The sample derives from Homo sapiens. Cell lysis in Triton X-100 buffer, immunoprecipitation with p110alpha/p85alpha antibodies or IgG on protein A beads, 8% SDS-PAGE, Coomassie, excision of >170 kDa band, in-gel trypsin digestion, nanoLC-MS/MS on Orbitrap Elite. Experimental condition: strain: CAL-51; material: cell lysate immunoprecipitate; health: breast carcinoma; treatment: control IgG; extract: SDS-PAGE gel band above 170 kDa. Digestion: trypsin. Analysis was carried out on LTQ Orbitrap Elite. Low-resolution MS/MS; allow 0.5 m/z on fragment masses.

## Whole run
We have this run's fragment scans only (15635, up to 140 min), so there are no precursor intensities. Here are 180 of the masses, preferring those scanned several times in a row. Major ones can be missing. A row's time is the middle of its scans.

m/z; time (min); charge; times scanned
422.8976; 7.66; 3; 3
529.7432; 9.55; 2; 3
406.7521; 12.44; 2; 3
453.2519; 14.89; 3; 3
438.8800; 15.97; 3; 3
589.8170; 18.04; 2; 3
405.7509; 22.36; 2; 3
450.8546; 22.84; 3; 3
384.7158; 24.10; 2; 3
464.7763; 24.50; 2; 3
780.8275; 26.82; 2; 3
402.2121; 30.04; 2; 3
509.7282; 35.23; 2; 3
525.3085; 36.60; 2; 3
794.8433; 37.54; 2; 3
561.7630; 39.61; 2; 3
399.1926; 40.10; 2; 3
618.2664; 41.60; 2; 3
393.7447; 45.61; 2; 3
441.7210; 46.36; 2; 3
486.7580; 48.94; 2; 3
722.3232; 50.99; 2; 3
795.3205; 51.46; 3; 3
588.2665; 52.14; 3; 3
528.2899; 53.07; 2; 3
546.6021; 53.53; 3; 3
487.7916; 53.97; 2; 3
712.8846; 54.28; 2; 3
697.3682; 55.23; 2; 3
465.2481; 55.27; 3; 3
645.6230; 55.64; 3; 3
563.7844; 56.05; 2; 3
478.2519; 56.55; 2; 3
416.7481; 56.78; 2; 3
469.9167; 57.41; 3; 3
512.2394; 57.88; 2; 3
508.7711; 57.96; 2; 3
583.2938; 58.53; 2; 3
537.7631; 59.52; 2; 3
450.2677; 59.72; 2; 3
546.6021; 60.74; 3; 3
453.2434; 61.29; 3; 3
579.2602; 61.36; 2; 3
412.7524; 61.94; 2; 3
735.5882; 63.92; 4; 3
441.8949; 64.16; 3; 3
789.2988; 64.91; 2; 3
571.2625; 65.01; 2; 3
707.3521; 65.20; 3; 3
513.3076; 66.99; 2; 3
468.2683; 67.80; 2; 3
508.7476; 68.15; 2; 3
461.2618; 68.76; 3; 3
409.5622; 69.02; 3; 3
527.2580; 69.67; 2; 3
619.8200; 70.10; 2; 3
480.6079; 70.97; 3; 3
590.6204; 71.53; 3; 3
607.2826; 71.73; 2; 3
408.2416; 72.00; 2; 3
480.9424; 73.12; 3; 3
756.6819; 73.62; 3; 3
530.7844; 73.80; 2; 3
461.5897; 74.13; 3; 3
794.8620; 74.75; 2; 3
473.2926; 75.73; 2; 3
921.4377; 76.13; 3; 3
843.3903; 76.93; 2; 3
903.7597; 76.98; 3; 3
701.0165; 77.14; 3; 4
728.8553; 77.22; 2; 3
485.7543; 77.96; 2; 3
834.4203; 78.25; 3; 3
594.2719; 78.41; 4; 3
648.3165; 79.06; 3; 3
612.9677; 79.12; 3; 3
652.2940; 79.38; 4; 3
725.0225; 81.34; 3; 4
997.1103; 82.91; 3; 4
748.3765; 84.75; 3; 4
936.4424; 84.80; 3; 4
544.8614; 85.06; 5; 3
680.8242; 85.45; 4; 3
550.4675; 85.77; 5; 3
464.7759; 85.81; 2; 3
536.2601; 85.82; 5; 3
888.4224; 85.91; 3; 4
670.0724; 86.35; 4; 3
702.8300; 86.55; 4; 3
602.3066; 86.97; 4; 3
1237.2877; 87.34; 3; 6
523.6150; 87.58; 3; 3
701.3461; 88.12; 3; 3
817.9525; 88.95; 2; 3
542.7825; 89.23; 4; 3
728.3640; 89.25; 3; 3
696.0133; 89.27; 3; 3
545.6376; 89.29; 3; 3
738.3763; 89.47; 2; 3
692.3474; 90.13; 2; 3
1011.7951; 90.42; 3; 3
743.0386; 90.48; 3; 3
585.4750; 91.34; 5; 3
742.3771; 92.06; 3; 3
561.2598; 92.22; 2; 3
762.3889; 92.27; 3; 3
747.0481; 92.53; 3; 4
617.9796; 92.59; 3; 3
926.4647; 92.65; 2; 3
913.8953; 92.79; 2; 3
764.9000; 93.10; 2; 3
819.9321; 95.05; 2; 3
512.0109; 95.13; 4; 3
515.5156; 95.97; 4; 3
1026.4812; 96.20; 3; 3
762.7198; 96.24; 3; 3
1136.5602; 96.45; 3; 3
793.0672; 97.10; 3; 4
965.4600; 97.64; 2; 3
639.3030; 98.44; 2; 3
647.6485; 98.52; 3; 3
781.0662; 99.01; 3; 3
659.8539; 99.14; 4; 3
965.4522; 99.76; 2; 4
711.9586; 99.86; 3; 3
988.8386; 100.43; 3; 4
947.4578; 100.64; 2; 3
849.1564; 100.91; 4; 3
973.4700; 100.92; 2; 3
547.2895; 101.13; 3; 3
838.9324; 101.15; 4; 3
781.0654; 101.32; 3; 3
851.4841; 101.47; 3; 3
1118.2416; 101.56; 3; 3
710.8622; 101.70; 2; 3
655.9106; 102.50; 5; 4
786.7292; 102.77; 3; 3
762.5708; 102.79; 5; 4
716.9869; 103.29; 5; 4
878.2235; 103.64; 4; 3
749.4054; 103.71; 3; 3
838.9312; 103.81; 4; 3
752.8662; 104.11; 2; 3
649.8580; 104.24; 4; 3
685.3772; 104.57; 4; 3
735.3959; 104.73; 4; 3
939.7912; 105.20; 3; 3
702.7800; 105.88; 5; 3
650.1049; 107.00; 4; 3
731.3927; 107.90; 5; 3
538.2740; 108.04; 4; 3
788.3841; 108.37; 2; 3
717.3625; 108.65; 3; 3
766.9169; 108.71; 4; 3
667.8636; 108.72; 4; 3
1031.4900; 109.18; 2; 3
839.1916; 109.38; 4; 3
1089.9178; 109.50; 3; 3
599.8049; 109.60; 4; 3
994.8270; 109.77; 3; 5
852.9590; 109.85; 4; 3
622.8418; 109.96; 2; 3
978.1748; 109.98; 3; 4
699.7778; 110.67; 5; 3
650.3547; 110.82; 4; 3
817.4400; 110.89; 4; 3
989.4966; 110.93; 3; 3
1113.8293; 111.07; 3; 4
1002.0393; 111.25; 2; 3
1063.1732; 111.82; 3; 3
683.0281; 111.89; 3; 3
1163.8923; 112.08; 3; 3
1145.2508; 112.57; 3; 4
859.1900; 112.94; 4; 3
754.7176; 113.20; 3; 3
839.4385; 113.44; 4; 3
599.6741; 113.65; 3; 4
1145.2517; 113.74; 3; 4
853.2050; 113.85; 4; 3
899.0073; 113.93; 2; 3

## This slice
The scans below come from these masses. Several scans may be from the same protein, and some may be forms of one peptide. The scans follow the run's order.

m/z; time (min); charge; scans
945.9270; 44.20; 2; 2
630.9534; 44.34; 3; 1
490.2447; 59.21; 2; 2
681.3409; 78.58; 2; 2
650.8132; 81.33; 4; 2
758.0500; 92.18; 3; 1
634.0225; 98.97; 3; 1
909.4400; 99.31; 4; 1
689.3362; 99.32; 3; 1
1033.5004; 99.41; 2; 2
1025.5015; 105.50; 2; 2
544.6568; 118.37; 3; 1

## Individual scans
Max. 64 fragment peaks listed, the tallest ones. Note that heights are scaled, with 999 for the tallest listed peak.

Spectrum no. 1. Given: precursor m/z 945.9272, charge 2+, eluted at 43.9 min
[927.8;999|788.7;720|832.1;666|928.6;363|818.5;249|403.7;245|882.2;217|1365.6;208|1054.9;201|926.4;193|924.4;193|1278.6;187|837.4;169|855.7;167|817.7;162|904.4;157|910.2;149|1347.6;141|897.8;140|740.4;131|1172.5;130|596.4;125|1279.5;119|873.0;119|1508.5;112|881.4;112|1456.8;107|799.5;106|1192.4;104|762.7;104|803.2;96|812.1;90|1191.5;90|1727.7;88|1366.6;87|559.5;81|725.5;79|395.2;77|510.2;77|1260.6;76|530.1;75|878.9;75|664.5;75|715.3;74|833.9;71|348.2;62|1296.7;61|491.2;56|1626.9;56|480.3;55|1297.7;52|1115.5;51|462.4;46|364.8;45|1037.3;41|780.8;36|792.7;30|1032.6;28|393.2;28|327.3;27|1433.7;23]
Possible sequences: {"EVSPLSSHQTTEC(cam)SNSK": 0.99}
Source protein: Cortactin-binding protein 2 (CTTNBP2, Q8WZ74)
Peaks accounted for: 348.2 (y3) | 395.2 (b4-H2O) | 596.4 (y10 2+ or b6-NH3) | 788.7 (y14 2+) | 832.1 (y15 2+) | 837.4 (b8) | 881.4 (y16 2+) | 926.4 (y8) | 1191.5 (y10) | 1260.6 (y11-H2O) | 1278.6 (y11) | 1279.5 (y11 13C) | 1296.7 (b12) | 1297.7 (b12 13C) | 1347.6 (y12-H2O) | 1365.6 (y12) | 1366.6 (y12 13C) | 1456.8 (b13) | 1727.7 (b16-NH3)

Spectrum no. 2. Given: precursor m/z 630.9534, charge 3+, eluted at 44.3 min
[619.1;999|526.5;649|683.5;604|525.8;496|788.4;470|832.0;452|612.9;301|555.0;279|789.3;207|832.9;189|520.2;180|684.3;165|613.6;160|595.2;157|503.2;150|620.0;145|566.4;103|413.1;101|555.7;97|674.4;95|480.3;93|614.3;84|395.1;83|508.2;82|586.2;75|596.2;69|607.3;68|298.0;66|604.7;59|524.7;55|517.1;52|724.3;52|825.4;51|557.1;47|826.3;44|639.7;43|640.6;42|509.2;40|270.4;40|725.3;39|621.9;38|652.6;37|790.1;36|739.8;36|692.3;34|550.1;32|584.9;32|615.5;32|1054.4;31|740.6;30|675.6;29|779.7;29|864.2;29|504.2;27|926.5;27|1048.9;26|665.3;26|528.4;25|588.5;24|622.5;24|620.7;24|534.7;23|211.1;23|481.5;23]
Same neutral mass as scan 1, at another charge and at about the same time. The peaks in common include scan 1's y8, y14 2+ and y15 2+.
Possible sequences: {"EVSPLSSHQTTEC(cam)SNSK": 0.99}
Source protein: Cortactin-binding protein 2 (CTTNBP2, Q8WZ74)
Peaks accounted for: 211.1 (b2-H2O) | 395.1 (b4-H2O) | 413.1 (b4) | 508.2 (b5-H2O) | 525.8 (y14 3+) | 555.0 (y15 3+) | 595.2 (y5) | 674.4 (y12-H2O 2+) | 683.5 (y12 2+) | 724.3 (y6) | 739.8 (y13 2+) | 788.4 (y14 2+) | 825.4 (y7) | 832.0 (y15 2+) | 926.5 (y8) | 1054.4 (y9)

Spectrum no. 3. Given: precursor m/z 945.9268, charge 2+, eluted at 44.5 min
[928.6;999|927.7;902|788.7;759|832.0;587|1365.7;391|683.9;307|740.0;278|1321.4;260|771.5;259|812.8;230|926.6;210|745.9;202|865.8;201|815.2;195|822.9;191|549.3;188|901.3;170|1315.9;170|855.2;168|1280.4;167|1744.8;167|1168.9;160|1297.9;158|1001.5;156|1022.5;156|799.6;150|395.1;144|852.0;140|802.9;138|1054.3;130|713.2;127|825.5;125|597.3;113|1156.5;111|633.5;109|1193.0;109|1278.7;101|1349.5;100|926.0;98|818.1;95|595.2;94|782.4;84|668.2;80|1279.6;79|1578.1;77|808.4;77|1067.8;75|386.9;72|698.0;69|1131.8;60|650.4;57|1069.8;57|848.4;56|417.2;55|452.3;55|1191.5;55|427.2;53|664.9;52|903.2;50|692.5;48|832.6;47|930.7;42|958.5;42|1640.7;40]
The same neutral mass as scan 2, in a different charge state and at about the same time. The peaks in common include that scan's y5, y7, y8, y13 2+, y14 2+ and y15 2+.
Possible sequences: {"EVSPLSSHQTTEC(cam)SNSK": 0.99}
Source protein: Cortactin-binding protein 2 (CTTNBP2, Q8WZ74)
Peaks accounted for: 395.1 (b4-H2O) | 417.2 (y4-H2O) | 595.2 (y5) | 740.0 (y13 2+) | 788.7 (y14 2+) | 808.4 (y7-NH3) | 825.5 (y7) | 832.0 (y15 2+) | 926.6 (y8) | 1191.5 (y10) | 1278.7 (y11 or b12-H2O) | 1365.7 (y12) | 1640.7 (b15-NH3) | 1744.8 (b16)

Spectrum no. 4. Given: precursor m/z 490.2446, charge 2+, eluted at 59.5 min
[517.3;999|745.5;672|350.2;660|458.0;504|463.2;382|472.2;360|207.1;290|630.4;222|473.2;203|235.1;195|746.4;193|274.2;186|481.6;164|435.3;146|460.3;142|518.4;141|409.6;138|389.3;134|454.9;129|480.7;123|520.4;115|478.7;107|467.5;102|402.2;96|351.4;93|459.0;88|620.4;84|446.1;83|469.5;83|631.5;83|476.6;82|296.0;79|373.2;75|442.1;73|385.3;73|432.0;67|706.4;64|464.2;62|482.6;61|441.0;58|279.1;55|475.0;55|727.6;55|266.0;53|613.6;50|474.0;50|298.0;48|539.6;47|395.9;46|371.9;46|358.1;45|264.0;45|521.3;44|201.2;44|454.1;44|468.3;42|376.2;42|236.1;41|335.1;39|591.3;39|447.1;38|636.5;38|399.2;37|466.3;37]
Possible sequences: {"EFVSQDVR": 0.75, "ESFVDQVR": 0.10}
Different peptides fit this precursor.
Source protein: A-kinase anchor protein 6 (AKAP6, Q13023), if the peptide is right
Peaks accounted for (top candidate): 274.2 (y2) | 358.1 (b3-H2O) | 376.2 (b3) | 389.3 (y3) | 463.2 (b4) | 464.2 (b4 13C) | 517.3 (y4) | 518.4 (y4 13C) | 591.3 (b5) | 706.4 (b6)

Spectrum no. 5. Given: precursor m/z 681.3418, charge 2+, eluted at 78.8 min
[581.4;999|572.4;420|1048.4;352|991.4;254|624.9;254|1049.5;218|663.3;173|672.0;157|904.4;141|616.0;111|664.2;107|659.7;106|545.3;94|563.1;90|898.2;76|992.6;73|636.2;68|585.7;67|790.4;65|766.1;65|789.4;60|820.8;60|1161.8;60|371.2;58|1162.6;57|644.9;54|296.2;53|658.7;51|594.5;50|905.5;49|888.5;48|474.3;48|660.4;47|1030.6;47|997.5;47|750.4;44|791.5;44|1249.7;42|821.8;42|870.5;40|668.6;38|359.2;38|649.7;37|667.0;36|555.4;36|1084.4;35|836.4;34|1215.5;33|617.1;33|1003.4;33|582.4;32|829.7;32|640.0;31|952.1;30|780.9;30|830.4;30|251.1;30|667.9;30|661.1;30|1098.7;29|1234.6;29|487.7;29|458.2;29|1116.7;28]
Possible sequences: {"LSLGSDDEADLVK": 0.99}
Source protein: Cortactin-binding protein 2 (CTTNBP2, Q8WZ74)
Peaks accounted for: 296.2 (b3-H2O) | 359.2 (y3) | 371.2 (b4) | 474.3 (y4) | 545.3 (y5) | 572.4 (y11-H2O 2+) | 581.4 (y11 2+) | 616.0 (y12-H2O 2+) | 624.9 (y12 2+) | 789.4 (y7) | 888.5 (b9) | 904.4 (y8) | 905.5 (y8 13C) | 991.4 (y9) | 992.6 (y9 13C) | 1003.4 (b10) | 1030.6 (y10-H2O) | 1048.4 (y10) | 1049.5 (y10 13C) | 1215.5 (b12)

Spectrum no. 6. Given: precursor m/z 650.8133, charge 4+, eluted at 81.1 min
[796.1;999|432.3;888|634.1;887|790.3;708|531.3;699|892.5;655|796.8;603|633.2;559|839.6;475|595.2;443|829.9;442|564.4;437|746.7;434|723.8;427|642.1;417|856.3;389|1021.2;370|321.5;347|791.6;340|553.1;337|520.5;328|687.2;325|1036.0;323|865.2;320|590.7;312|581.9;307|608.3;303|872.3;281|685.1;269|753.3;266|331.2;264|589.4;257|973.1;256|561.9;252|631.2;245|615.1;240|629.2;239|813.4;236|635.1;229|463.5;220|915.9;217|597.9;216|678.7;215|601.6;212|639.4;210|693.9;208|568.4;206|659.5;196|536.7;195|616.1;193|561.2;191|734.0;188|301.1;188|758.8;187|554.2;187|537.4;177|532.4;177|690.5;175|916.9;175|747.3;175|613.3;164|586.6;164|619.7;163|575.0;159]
Possible sequences: unknown

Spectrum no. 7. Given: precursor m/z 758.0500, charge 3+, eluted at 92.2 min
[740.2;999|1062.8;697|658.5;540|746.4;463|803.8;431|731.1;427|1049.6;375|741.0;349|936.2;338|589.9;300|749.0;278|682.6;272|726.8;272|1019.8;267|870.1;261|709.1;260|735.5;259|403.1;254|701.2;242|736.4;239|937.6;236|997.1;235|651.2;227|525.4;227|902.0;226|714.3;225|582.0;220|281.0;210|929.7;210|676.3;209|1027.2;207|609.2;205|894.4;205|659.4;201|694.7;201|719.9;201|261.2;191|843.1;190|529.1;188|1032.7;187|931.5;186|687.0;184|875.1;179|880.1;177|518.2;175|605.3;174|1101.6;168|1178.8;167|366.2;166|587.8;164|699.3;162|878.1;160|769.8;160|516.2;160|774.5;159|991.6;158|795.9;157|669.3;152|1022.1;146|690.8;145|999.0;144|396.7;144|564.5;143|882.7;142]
Possible sequences: {"FDM(ox)NASAIQVLIEHIGNLDR": 0.95}
Source protein: Clathrin heavy chain 2 (CLTCL1, P53675)
Peaks accounted for: 403.1 (y3) | 669.3 (y6-H2O) | 795.9 (y14 2+) | 875.1 (y16 2+) | 1049.6 (b19 2+) | 1062.8 (y19 2+)

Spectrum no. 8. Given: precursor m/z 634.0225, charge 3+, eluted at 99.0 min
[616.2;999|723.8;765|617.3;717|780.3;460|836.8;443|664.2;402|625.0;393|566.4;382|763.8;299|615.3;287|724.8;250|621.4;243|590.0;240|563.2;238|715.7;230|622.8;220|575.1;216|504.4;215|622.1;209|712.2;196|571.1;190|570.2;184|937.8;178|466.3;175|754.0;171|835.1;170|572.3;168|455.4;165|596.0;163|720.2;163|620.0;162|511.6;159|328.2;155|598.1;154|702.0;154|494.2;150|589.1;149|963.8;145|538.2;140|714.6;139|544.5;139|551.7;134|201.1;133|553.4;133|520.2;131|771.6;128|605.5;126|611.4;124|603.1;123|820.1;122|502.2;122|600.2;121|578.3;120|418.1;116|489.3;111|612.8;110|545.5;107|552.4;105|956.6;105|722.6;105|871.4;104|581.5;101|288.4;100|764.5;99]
Possible sequences: {"DLLIKEPQLQSM(ox)LSLR": 0.85}
Source protein: Protein TANC1 (TANC1, Q9C0D5)
Peaks accounted for: 201.1 (a2) | 455.4 (b4) | 566.4 (b5-NH3) | 723.8 (y12 2+) | 780.3 (y13 2+) | 836.8 (y14 2+)

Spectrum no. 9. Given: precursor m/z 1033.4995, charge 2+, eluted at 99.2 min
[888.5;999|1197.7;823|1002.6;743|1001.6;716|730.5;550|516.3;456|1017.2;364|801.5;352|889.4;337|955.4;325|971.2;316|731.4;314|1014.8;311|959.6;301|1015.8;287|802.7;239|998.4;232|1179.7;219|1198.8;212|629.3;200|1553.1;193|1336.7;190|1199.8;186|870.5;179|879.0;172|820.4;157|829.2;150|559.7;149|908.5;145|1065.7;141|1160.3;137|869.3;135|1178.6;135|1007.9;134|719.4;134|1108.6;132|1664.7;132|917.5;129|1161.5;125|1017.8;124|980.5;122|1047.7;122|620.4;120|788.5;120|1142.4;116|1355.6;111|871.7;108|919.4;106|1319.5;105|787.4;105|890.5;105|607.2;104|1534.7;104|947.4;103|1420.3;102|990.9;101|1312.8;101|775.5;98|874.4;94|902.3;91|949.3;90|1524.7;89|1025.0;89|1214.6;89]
Possible sequences: {"M(ox)FDSSGNNPVLSATINNLR": 0.99}
Source protein: Cortactin-binding protein 2 (CTTNBP2, Q8WZ74)
Peaks accounted for: 516.3 (y4) | 629.3 (y5) | 730.5 (y6) | 731.4 (y6 13C) | 801.5 (y7) | 829.2 (y16 2+) | 869.3 (b8) | 870.5 (y8-H2O) | 888.5 (y8) | 889.4 (y8 13C) | 1001.6 (y9) | 1178.6 (b11) | 1179.7 (y11-H2O) | 1197.7 (y11) | 1198.8 (y11 13C) | 1336.7 (b13) | 1664.7 (b16)

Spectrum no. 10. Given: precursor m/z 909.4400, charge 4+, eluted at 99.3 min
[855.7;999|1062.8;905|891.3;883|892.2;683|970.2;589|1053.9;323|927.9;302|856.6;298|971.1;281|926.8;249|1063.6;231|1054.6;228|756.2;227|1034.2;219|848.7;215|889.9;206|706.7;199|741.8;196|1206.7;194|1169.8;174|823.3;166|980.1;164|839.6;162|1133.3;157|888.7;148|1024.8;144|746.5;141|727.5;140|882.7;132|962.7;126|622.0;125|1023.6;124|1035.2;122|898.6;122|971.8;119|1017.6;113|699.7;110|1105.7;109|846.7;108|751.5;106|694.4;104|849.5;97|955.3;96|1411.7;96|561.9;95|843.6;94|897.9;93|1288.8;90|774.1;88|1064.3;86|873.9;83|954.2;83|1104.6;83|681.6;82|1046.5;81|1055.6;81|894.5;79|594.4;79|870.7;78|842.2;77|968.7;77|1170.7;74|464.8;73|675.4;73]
Possible sequences: {"GISEDSHLESLQDVGQ(deam)SAAPTFM(ox)ISPETVTGTGKK": 0.40, "GISEDSHLESLQ(deam)DVGQSAAPTFM(ox)ISPETVTGTGKK": 0.35, "GISEDSHLESLQDVGQSAAPTFM(ox)ISPETVTGTGKK at M+1": 0.10}
Source protein: Microtubule-associated protein 4 (MAP4, P27816), if the peptide is right
Peaks accounted for (top candidate): 594.4 (y17 3+) | 706.7 (b13 2+) | 823.3 (y24 3+) | 855.7 (y16 2+) | 889.9 (y26 3+) | 891.3 (y17 2+) | 926.8 (y18 2+) | 927.9 (b18 2+) | 968.7 (b9) | 970.2 (y19 2+) | 1017.6 (y10) | 1062.8 (b21 2+) | 1104.6 (y11) | 1411.7 (b13)

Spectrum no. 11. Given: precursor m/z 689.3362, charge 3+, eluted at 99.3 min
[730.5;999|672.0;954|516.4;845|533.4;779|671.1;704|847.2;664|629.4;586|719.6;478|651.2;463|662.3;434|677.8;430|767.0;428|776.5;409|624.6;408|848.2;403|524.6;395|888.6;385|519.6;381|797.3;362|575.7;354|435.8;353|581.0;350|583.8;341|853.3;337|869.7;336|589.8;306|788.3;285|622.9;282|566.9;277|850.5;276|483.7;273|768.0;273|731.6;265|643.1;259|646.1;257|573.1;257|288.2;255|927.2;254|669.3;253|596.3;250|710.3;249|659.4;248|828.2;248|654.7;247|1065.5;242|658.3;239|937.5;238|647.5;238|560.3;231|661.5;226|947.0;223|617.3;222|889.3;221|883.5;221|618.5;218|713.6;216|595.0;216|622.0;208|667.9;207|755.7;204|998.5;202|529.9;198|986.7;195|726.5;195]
The same neutral mass as scan 9, in a different charge state and at about the same time. Shared peaks include scan 9's y4, y5, y6 and y8.
Possible sequences: {"M(ox)FDSSGNNPVLSATINNLR": 0.99}
Source protein: Cortactin-binding protein 2 (CTTNBP2, Q8WZ74)
Peaks accounted for: 288.2 (y2) | 483.7 (b9 2+) | 516.4 (y4) | 533.4 (b10 2+) | 581.0 (b11-H2O 2+) | 589.8 (b11 2+) | 624.6 (b12-H2O 2+) | 629.4 (y5) | 713.6 (y13 2+) | 719.6 (b14 2+) | 730.5 (y6) | 731.6 (y6 13C) | 767.0 (b15-H2O 2+) | 888.6 (y8) | 1065.5 (b10)

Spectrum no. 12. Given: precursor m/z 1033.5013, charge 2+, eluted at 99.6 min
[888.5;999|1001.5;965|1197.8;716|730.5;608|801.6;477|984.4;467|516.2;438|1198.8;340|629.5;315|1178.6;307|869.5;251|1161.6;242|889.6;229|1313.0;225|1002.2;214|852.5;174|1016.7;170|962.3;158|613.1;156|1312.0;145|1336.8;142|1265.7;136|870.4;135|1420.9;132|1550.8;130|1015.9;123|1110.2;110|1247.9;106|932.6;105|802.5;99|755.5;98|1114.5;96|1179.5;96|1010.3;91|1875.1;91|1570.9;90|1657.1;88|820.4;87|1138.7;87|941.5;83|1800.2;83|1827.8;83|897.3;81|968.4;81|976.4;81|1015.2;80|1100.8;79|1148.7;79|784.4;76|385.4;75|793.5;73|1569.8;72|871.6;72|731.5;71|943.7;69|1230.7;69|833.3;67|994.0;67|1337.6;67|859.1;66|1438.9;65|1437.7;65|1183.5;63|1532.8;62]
Same neutral mass as scan 11, at another charge and at about the same time. The peaks in common include that scan's y4, y5, y6 and y8.
Possible sequences: {"M(ox)FDSSGNNPVLSATINNLR": 0.99}
Source protein: Cortactin-binding protein 2 (CTTNBP2, Q8WZ74)
Peaks accounted for: 385.4 (y3-NH3) | 516.2 (y4) | 629.5 (y5) | 730.5 (y6) | 731.5 (y6 13C) | 755.5 (b7) | 784.4 (y7-NH3) | 801.6 (y7) | 802.5 (y7 13C) | 852.5 (b8-NH3) | 869.5 (b8) | 870.4 (b8 13C) | 888.5 (y8) | 889.6 (y8 13C) | 1100.8 (y10) | 1161.6 (b11-NH3) | 1178.6 (b11) | 1179.5 (b11 13C) | 1197.8 (y11) | 1198.8 (y11 13C) | 1265.7 (b12) | 1312.0 (y12) | 1336.8 (b13) | 1437.7 (b14) | 1438.9 (b14 13C) | 1532.8 (b15-H2O) | 1550.8 (b15) | 1569.8 (y15) | 1657.1 (y16)

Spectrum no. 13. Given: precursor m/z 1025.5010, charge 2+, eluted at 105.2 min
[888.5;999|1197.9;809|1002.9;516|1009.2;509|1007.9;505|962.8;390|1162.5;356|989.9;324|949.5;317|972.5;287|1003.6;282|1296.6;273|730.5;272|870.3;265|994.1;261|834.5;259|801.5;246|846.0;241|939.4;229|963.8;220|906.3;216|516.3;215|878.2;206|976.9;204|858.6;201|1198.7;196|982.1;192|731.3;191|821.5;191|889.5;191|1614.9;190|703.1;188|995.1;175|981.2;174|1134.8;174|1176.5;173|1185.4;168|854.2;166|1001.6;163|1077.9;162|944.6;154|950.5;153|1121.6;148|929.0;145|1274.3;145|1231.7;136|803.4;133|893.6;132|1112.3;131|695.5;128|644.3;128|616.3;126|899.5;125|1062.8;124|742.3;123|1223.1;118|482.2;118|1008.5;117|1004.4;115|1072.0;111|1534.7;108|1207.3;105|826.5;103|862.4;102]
Against scan 9, the neutral mass is about 16.00 Da lighter. Shared peaks include scan 9's y4, y6, y7, y8, y9 and y11. Moved by the same mass: scan 9's b11 to 1162.5.
Possible sequences: {"MFDSSGNNPVLSATINNLR": 0.90}
Source protein: Cortactin-binding protein 2 (CTTNBP2, Q8WZ74)
Peaks accounted for: 516.3 (y4) | 730.5 (y6) | 801.5 (y7) | 888.5 (y8) | 889.5 (y8 13C) | 1001.6 (y9) | 1162.5 (b11) | 1197.9 (y11) | 1534.7 (b15)

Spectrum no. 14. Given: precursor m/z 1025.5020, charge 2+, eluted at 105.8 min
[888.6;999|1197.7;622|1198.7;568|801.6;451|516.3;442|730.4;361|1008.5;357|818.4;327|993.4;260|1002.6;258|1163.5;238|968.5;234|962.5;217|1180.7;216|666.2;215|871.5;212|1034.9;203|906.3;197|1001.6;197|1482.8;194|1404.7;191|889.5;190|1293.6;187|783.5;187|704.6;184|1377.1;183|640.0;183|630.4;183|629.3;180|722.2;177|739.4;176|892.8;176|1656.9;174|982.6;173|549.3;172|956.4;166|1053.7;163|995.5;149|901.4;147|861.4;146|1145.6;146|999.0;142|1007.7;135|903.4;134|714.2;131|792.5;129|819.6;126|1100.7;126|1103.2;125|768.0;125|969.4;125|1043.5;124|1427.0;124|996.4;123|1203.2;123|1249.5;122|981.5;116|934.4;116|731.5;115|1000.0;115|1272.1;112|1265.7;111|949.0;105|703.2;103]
Same precursor as scan 13. Recurring here: scan 13's y4, y6, y7, y8, y9 and y11.
Possible sequences: {"MFDSSGNNPVLSATINNLR": 0.99}
Source protein: Cortactin-binding protein 2 (CTTNBP2, Q8WZ74)
Peaks accounted for: 516.3 (y4) | 629.3 (y5) | 722.2 (b7-NH3) | 730.4 (y6) | 731.5 (y6 13C) | 739.4 (b7) | 783.5 (y7-H2O) | 801.6 (y7) | 871.5 (y8-NH3) | 888.6 (y8) | 889.5 (y8 13C) | 1001.6 (y9) | 1100.7 (y10) | 1145.6 (b11-NH3) | 1180.7 (y11-NH3) | 1197.7 (y11) | 1198.7 (y11 13C) | 1249.5 (b12) | 1404.7 (b14-NH3) | 1482.8 (y14) | 1656.9 (y16)

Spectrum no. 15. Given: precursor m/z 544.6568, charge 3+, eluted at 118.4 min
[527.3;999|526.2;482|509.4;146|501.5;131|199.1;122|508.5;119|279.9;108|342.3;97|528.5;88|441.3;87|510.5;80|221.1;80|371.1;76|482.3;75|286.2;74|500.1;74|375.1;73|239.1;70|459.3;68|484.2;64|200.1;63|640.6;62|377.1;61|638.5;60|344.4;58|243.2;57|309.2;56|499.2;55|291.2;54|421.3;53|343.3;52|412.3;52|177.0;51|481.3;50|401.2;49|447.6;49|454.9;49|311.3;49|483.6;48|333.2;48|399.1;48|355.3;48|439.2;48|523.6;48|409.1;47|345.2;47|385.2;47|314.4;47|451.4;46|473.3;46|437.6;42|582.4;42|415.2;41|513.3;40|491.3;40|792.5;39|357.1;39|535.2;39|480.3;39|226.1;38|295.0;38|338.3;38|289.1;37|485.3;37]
Possible sequences: {"GLKAEAVKGPVPAAPAR": 0.90}
Source protein: Periaxin (PRX, Q9BXM0)
Peaks accounted for: 342.3 (a4) | 499.2 (b5) | 526.2 (b11 2+) | 582.4 (y6)

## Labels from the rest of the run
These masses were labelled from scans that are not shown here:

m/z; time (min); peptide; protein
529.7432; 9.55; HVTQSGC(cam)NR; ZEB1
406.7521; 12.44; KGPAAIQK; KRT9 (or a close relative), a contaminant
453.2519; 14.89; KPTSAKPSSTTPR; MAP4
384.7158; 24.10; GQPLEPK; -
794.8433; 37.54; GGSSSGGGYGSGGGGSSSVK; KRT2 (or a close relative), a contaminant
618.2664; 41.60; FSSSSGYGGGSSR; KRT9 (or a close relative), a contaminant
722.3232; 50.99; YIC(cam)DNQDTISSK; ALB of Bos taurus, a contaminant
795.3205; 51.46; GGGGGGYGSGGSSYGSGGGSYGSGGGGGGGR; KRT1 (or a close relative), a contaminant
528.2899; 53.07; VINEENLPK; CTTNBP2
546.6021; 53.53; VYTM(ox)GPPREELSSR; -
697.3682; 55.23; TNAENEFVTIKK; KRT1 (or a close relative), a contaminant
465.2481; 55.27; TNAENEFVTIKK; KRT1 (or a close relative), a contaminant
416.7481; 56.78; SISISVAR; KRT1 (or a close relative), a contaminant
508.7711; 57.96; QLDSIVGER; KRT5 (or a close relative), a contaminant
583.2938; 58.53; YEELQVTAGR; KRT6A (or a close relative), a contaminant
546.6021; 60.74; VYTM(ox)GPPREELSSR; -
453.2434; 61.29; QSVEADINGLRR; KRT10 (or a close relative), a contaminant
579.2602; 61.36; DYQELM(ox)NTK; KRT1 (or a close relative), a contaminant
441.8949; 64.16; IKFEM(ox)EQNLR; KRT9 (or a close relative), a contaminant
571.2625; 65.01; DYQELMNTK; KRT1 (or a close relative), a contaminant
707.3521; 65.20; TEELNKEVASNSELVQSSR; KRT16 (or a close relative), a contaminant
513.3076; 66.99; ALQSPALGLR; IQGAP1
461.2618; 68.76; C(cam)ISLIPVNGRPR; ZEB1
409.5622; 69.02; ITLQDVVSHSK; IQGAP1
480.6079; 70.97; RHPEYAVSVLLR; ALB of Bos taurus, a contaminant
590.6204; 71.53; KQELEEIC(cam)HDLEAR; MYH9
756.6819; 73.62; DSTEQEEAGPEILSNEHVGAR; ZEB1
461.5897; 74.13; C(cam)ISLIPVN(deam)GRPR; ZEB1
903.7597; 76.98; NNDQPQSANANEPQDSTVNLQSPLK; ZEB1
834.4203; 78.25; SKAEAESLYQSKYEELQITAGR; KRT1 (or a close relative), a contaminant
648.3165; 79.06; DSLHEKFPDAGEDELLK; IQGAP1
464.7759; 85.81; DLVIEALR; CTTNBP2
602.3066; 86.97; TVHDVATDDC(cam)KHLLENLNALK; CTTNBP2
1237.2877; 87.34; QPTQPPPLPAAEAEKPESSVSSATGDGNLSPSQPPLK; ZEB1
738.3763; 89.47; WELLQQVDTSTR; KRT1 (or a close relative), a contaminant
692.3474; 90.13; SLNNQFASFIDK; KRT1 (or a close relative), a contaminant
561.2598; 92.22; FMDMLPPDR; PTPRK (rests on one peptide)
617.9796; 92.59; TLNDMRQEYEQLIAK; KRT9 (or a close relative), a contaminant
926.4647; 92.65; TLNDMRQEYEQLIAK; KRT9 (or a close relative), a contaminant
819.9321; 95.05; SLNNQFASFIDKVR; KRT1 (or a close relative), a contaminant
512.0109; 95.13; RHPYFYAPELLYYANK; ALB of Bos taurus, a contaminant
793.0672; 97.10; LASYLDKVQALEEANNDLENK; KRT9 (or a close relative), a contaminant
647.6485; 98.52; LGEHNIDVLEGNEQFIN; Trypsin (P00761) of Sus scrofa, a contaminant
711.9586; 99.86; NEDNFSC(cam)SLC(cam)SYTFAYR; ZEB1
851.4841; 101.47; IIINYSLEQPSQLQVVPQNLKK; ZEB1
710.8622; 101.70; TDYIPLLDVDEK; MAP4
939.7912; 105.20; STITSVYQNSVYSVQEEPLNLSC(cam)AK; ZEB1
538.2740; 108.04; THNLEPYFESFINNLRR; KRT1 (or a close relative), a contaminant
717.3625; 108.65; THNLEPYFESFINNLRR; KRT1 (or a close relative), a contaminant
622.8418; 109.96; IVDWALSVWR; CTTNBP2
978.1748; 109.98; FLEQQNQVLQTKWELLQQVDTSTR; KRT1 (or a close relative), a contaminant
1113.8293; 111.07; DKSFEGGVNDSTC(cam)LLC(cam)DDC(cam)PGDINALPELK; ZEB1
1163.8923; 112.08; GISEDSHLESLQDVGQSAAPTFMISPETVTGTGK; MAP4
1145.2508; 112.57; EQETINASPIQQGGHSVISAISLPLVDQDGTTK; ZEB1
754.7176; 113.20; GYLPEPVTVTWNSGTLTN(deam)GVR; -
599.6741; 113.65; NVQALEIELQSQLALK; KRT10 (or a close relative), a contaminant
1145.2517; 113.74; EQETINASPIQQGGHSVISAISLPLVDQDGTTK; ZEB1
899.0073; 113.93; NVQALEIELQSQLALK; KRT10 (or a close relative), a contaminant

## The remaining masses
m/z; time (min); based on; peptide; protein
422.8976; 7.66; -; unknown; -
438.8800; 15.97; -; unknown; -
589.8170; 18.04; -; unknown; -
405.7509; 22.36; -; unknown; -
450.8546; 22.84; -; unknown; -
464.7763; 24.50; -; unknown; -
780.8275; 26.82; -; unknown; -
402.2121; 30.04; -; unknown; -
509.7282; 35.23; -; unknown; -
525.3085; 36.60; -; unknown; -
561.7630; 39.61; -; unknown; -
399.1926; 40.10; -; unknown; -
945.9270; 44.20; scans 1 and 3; EVSPLSSHQTTEC(cam)SNSK; CTTNBP2
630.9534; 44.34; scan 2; EVSPLSSHQTTEC(cam)SNSK; CTTNBP2
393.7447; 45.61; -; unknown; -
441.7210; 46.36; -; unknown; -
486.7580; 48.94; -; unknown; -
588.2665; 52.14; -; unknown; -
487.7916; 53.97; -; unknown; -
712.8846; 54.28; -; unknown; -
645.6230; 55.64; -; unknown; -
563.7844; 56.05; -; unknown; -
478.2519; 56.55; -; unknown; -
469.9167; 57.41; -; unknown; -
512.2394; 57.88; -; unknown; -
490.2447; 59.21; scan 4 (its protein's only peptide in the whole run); EFVSQDVR (uncertain); AKAP6, if the peptide is right (rests on one peptide)
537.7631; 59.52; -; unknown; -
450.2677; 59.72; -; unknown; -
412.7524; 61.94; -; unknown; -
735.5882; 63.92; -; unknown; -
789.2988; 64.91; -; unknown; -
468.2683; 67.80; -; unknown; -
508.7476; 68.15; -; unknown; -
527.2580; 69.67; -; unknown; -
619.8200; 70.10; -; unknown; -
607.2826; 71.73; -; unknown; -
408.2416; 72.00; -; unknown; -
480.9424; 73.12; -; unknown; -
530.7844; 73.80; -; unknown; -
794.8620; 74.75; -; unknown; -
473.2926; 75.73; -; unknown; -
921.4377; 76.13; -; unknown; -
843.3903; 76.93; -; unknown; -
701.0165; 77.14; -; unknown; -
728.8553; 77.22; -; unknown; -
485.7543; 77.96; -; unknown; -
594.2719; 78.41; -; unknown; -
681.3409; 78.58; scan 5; LSLGSDDEADLVK; CTTNBP2
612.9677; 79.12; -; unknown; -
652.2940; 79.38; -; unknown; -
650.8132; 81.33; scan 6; unknown; -
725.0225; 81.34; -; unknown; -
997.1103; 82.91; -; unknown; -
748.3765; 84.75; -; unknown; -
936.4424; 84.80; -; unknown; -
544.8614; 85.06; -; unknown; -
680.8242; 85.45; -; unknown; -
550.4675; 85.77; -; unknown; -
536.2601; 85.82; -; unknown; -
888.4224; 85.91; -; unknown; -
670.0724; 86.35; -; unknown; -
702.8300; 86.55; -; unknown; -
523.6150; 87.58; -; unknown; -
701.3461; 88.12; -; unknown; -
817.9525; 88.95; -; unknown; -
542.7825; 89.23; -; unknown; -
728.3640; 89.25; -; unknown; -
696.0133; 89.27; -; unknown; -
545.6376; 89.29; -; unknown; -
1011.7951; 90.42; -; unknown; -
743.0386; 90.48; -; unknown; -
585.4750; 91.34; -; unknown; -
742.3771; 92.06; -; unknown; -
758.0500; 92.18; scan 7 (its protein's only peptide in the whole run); FDM(ox)NASAIQVLIEHIGNLDR; CLTCL1 (rests on one peptide)
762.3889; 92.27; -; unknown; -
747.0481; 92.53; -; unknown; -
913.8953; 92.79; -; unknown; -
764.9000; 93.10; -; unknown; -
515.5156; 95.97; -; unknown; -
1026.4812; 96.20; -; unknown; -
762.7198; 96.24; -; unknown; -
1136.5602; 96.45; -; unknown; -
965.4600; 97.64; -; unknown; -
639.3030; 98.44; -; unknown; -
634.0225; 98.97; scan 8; DLLIKEPQLQSM(ox)LSLR; TANC1
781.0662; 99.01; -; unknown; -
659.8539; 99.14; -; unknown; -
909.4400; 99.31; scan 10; GISEDSHLESLQDVGQ(deam)SAAPTFM(ox)ISPETVTGTGKK (only a guess); MAP4, if the peptide is right
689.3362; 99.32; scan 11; M(ox)FDSSGNNPVLSATINNLR; CTTNBP2
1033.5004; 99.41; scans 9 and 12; M(ox)FDSSGNNPVLSATINNLR; CTTNBP2
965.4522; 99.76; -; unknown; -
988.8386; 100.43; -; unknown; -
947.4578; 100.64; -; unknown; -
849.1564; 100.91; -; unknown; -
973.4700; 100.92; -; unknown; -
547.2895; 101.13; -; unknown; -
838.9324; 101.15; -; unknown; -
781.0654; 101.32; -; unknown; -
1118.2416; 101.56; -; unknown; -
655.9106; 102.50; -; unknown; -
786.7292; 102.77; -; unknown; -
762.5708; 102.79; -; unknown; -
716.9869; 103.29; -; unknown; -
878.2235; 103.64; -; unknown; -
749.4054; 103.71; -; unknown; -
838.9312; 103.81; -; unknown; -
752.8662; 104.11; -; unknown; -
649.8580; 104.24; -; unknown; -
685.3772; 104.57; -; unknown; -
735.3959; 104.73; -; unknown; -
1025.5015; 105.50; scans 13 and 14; MFDSSGNNPVLSATINNLR; CTTNBP2
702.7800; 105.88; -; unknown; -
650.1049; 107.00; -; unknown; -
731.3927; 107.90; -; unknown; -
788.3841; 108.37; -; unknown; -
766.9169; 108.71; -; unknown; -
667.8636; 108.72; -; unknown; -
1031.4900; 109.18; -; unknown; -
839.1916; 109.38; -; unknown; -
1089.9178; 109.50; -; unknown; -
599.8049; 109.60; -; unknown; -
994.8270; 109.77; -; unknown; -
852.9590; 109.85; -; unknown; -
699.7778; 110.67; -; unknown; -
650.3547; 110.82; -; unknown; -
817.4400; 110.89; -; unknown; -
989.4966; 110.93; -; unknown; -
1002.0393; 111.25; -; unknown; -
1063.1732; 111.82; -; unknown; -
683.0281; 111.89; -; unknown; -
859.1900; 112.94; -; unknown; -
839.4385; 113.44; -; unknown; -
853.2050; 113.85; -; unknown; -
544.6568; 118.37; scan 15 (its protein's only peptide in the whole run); GLKAEAVKGPVPAAPAR; PRX (rests on one peptide)

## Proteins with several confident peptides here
- Scans 1, 2, 3, 5, 9, 11, 12, 13 and 14: 3 peptides of Cortactin-binding protein 2 (CTTNBP2, Q8WZ74). These scans cover residues 1520-1532, 1558-1576 and 1583-1599 of its 1663 residues.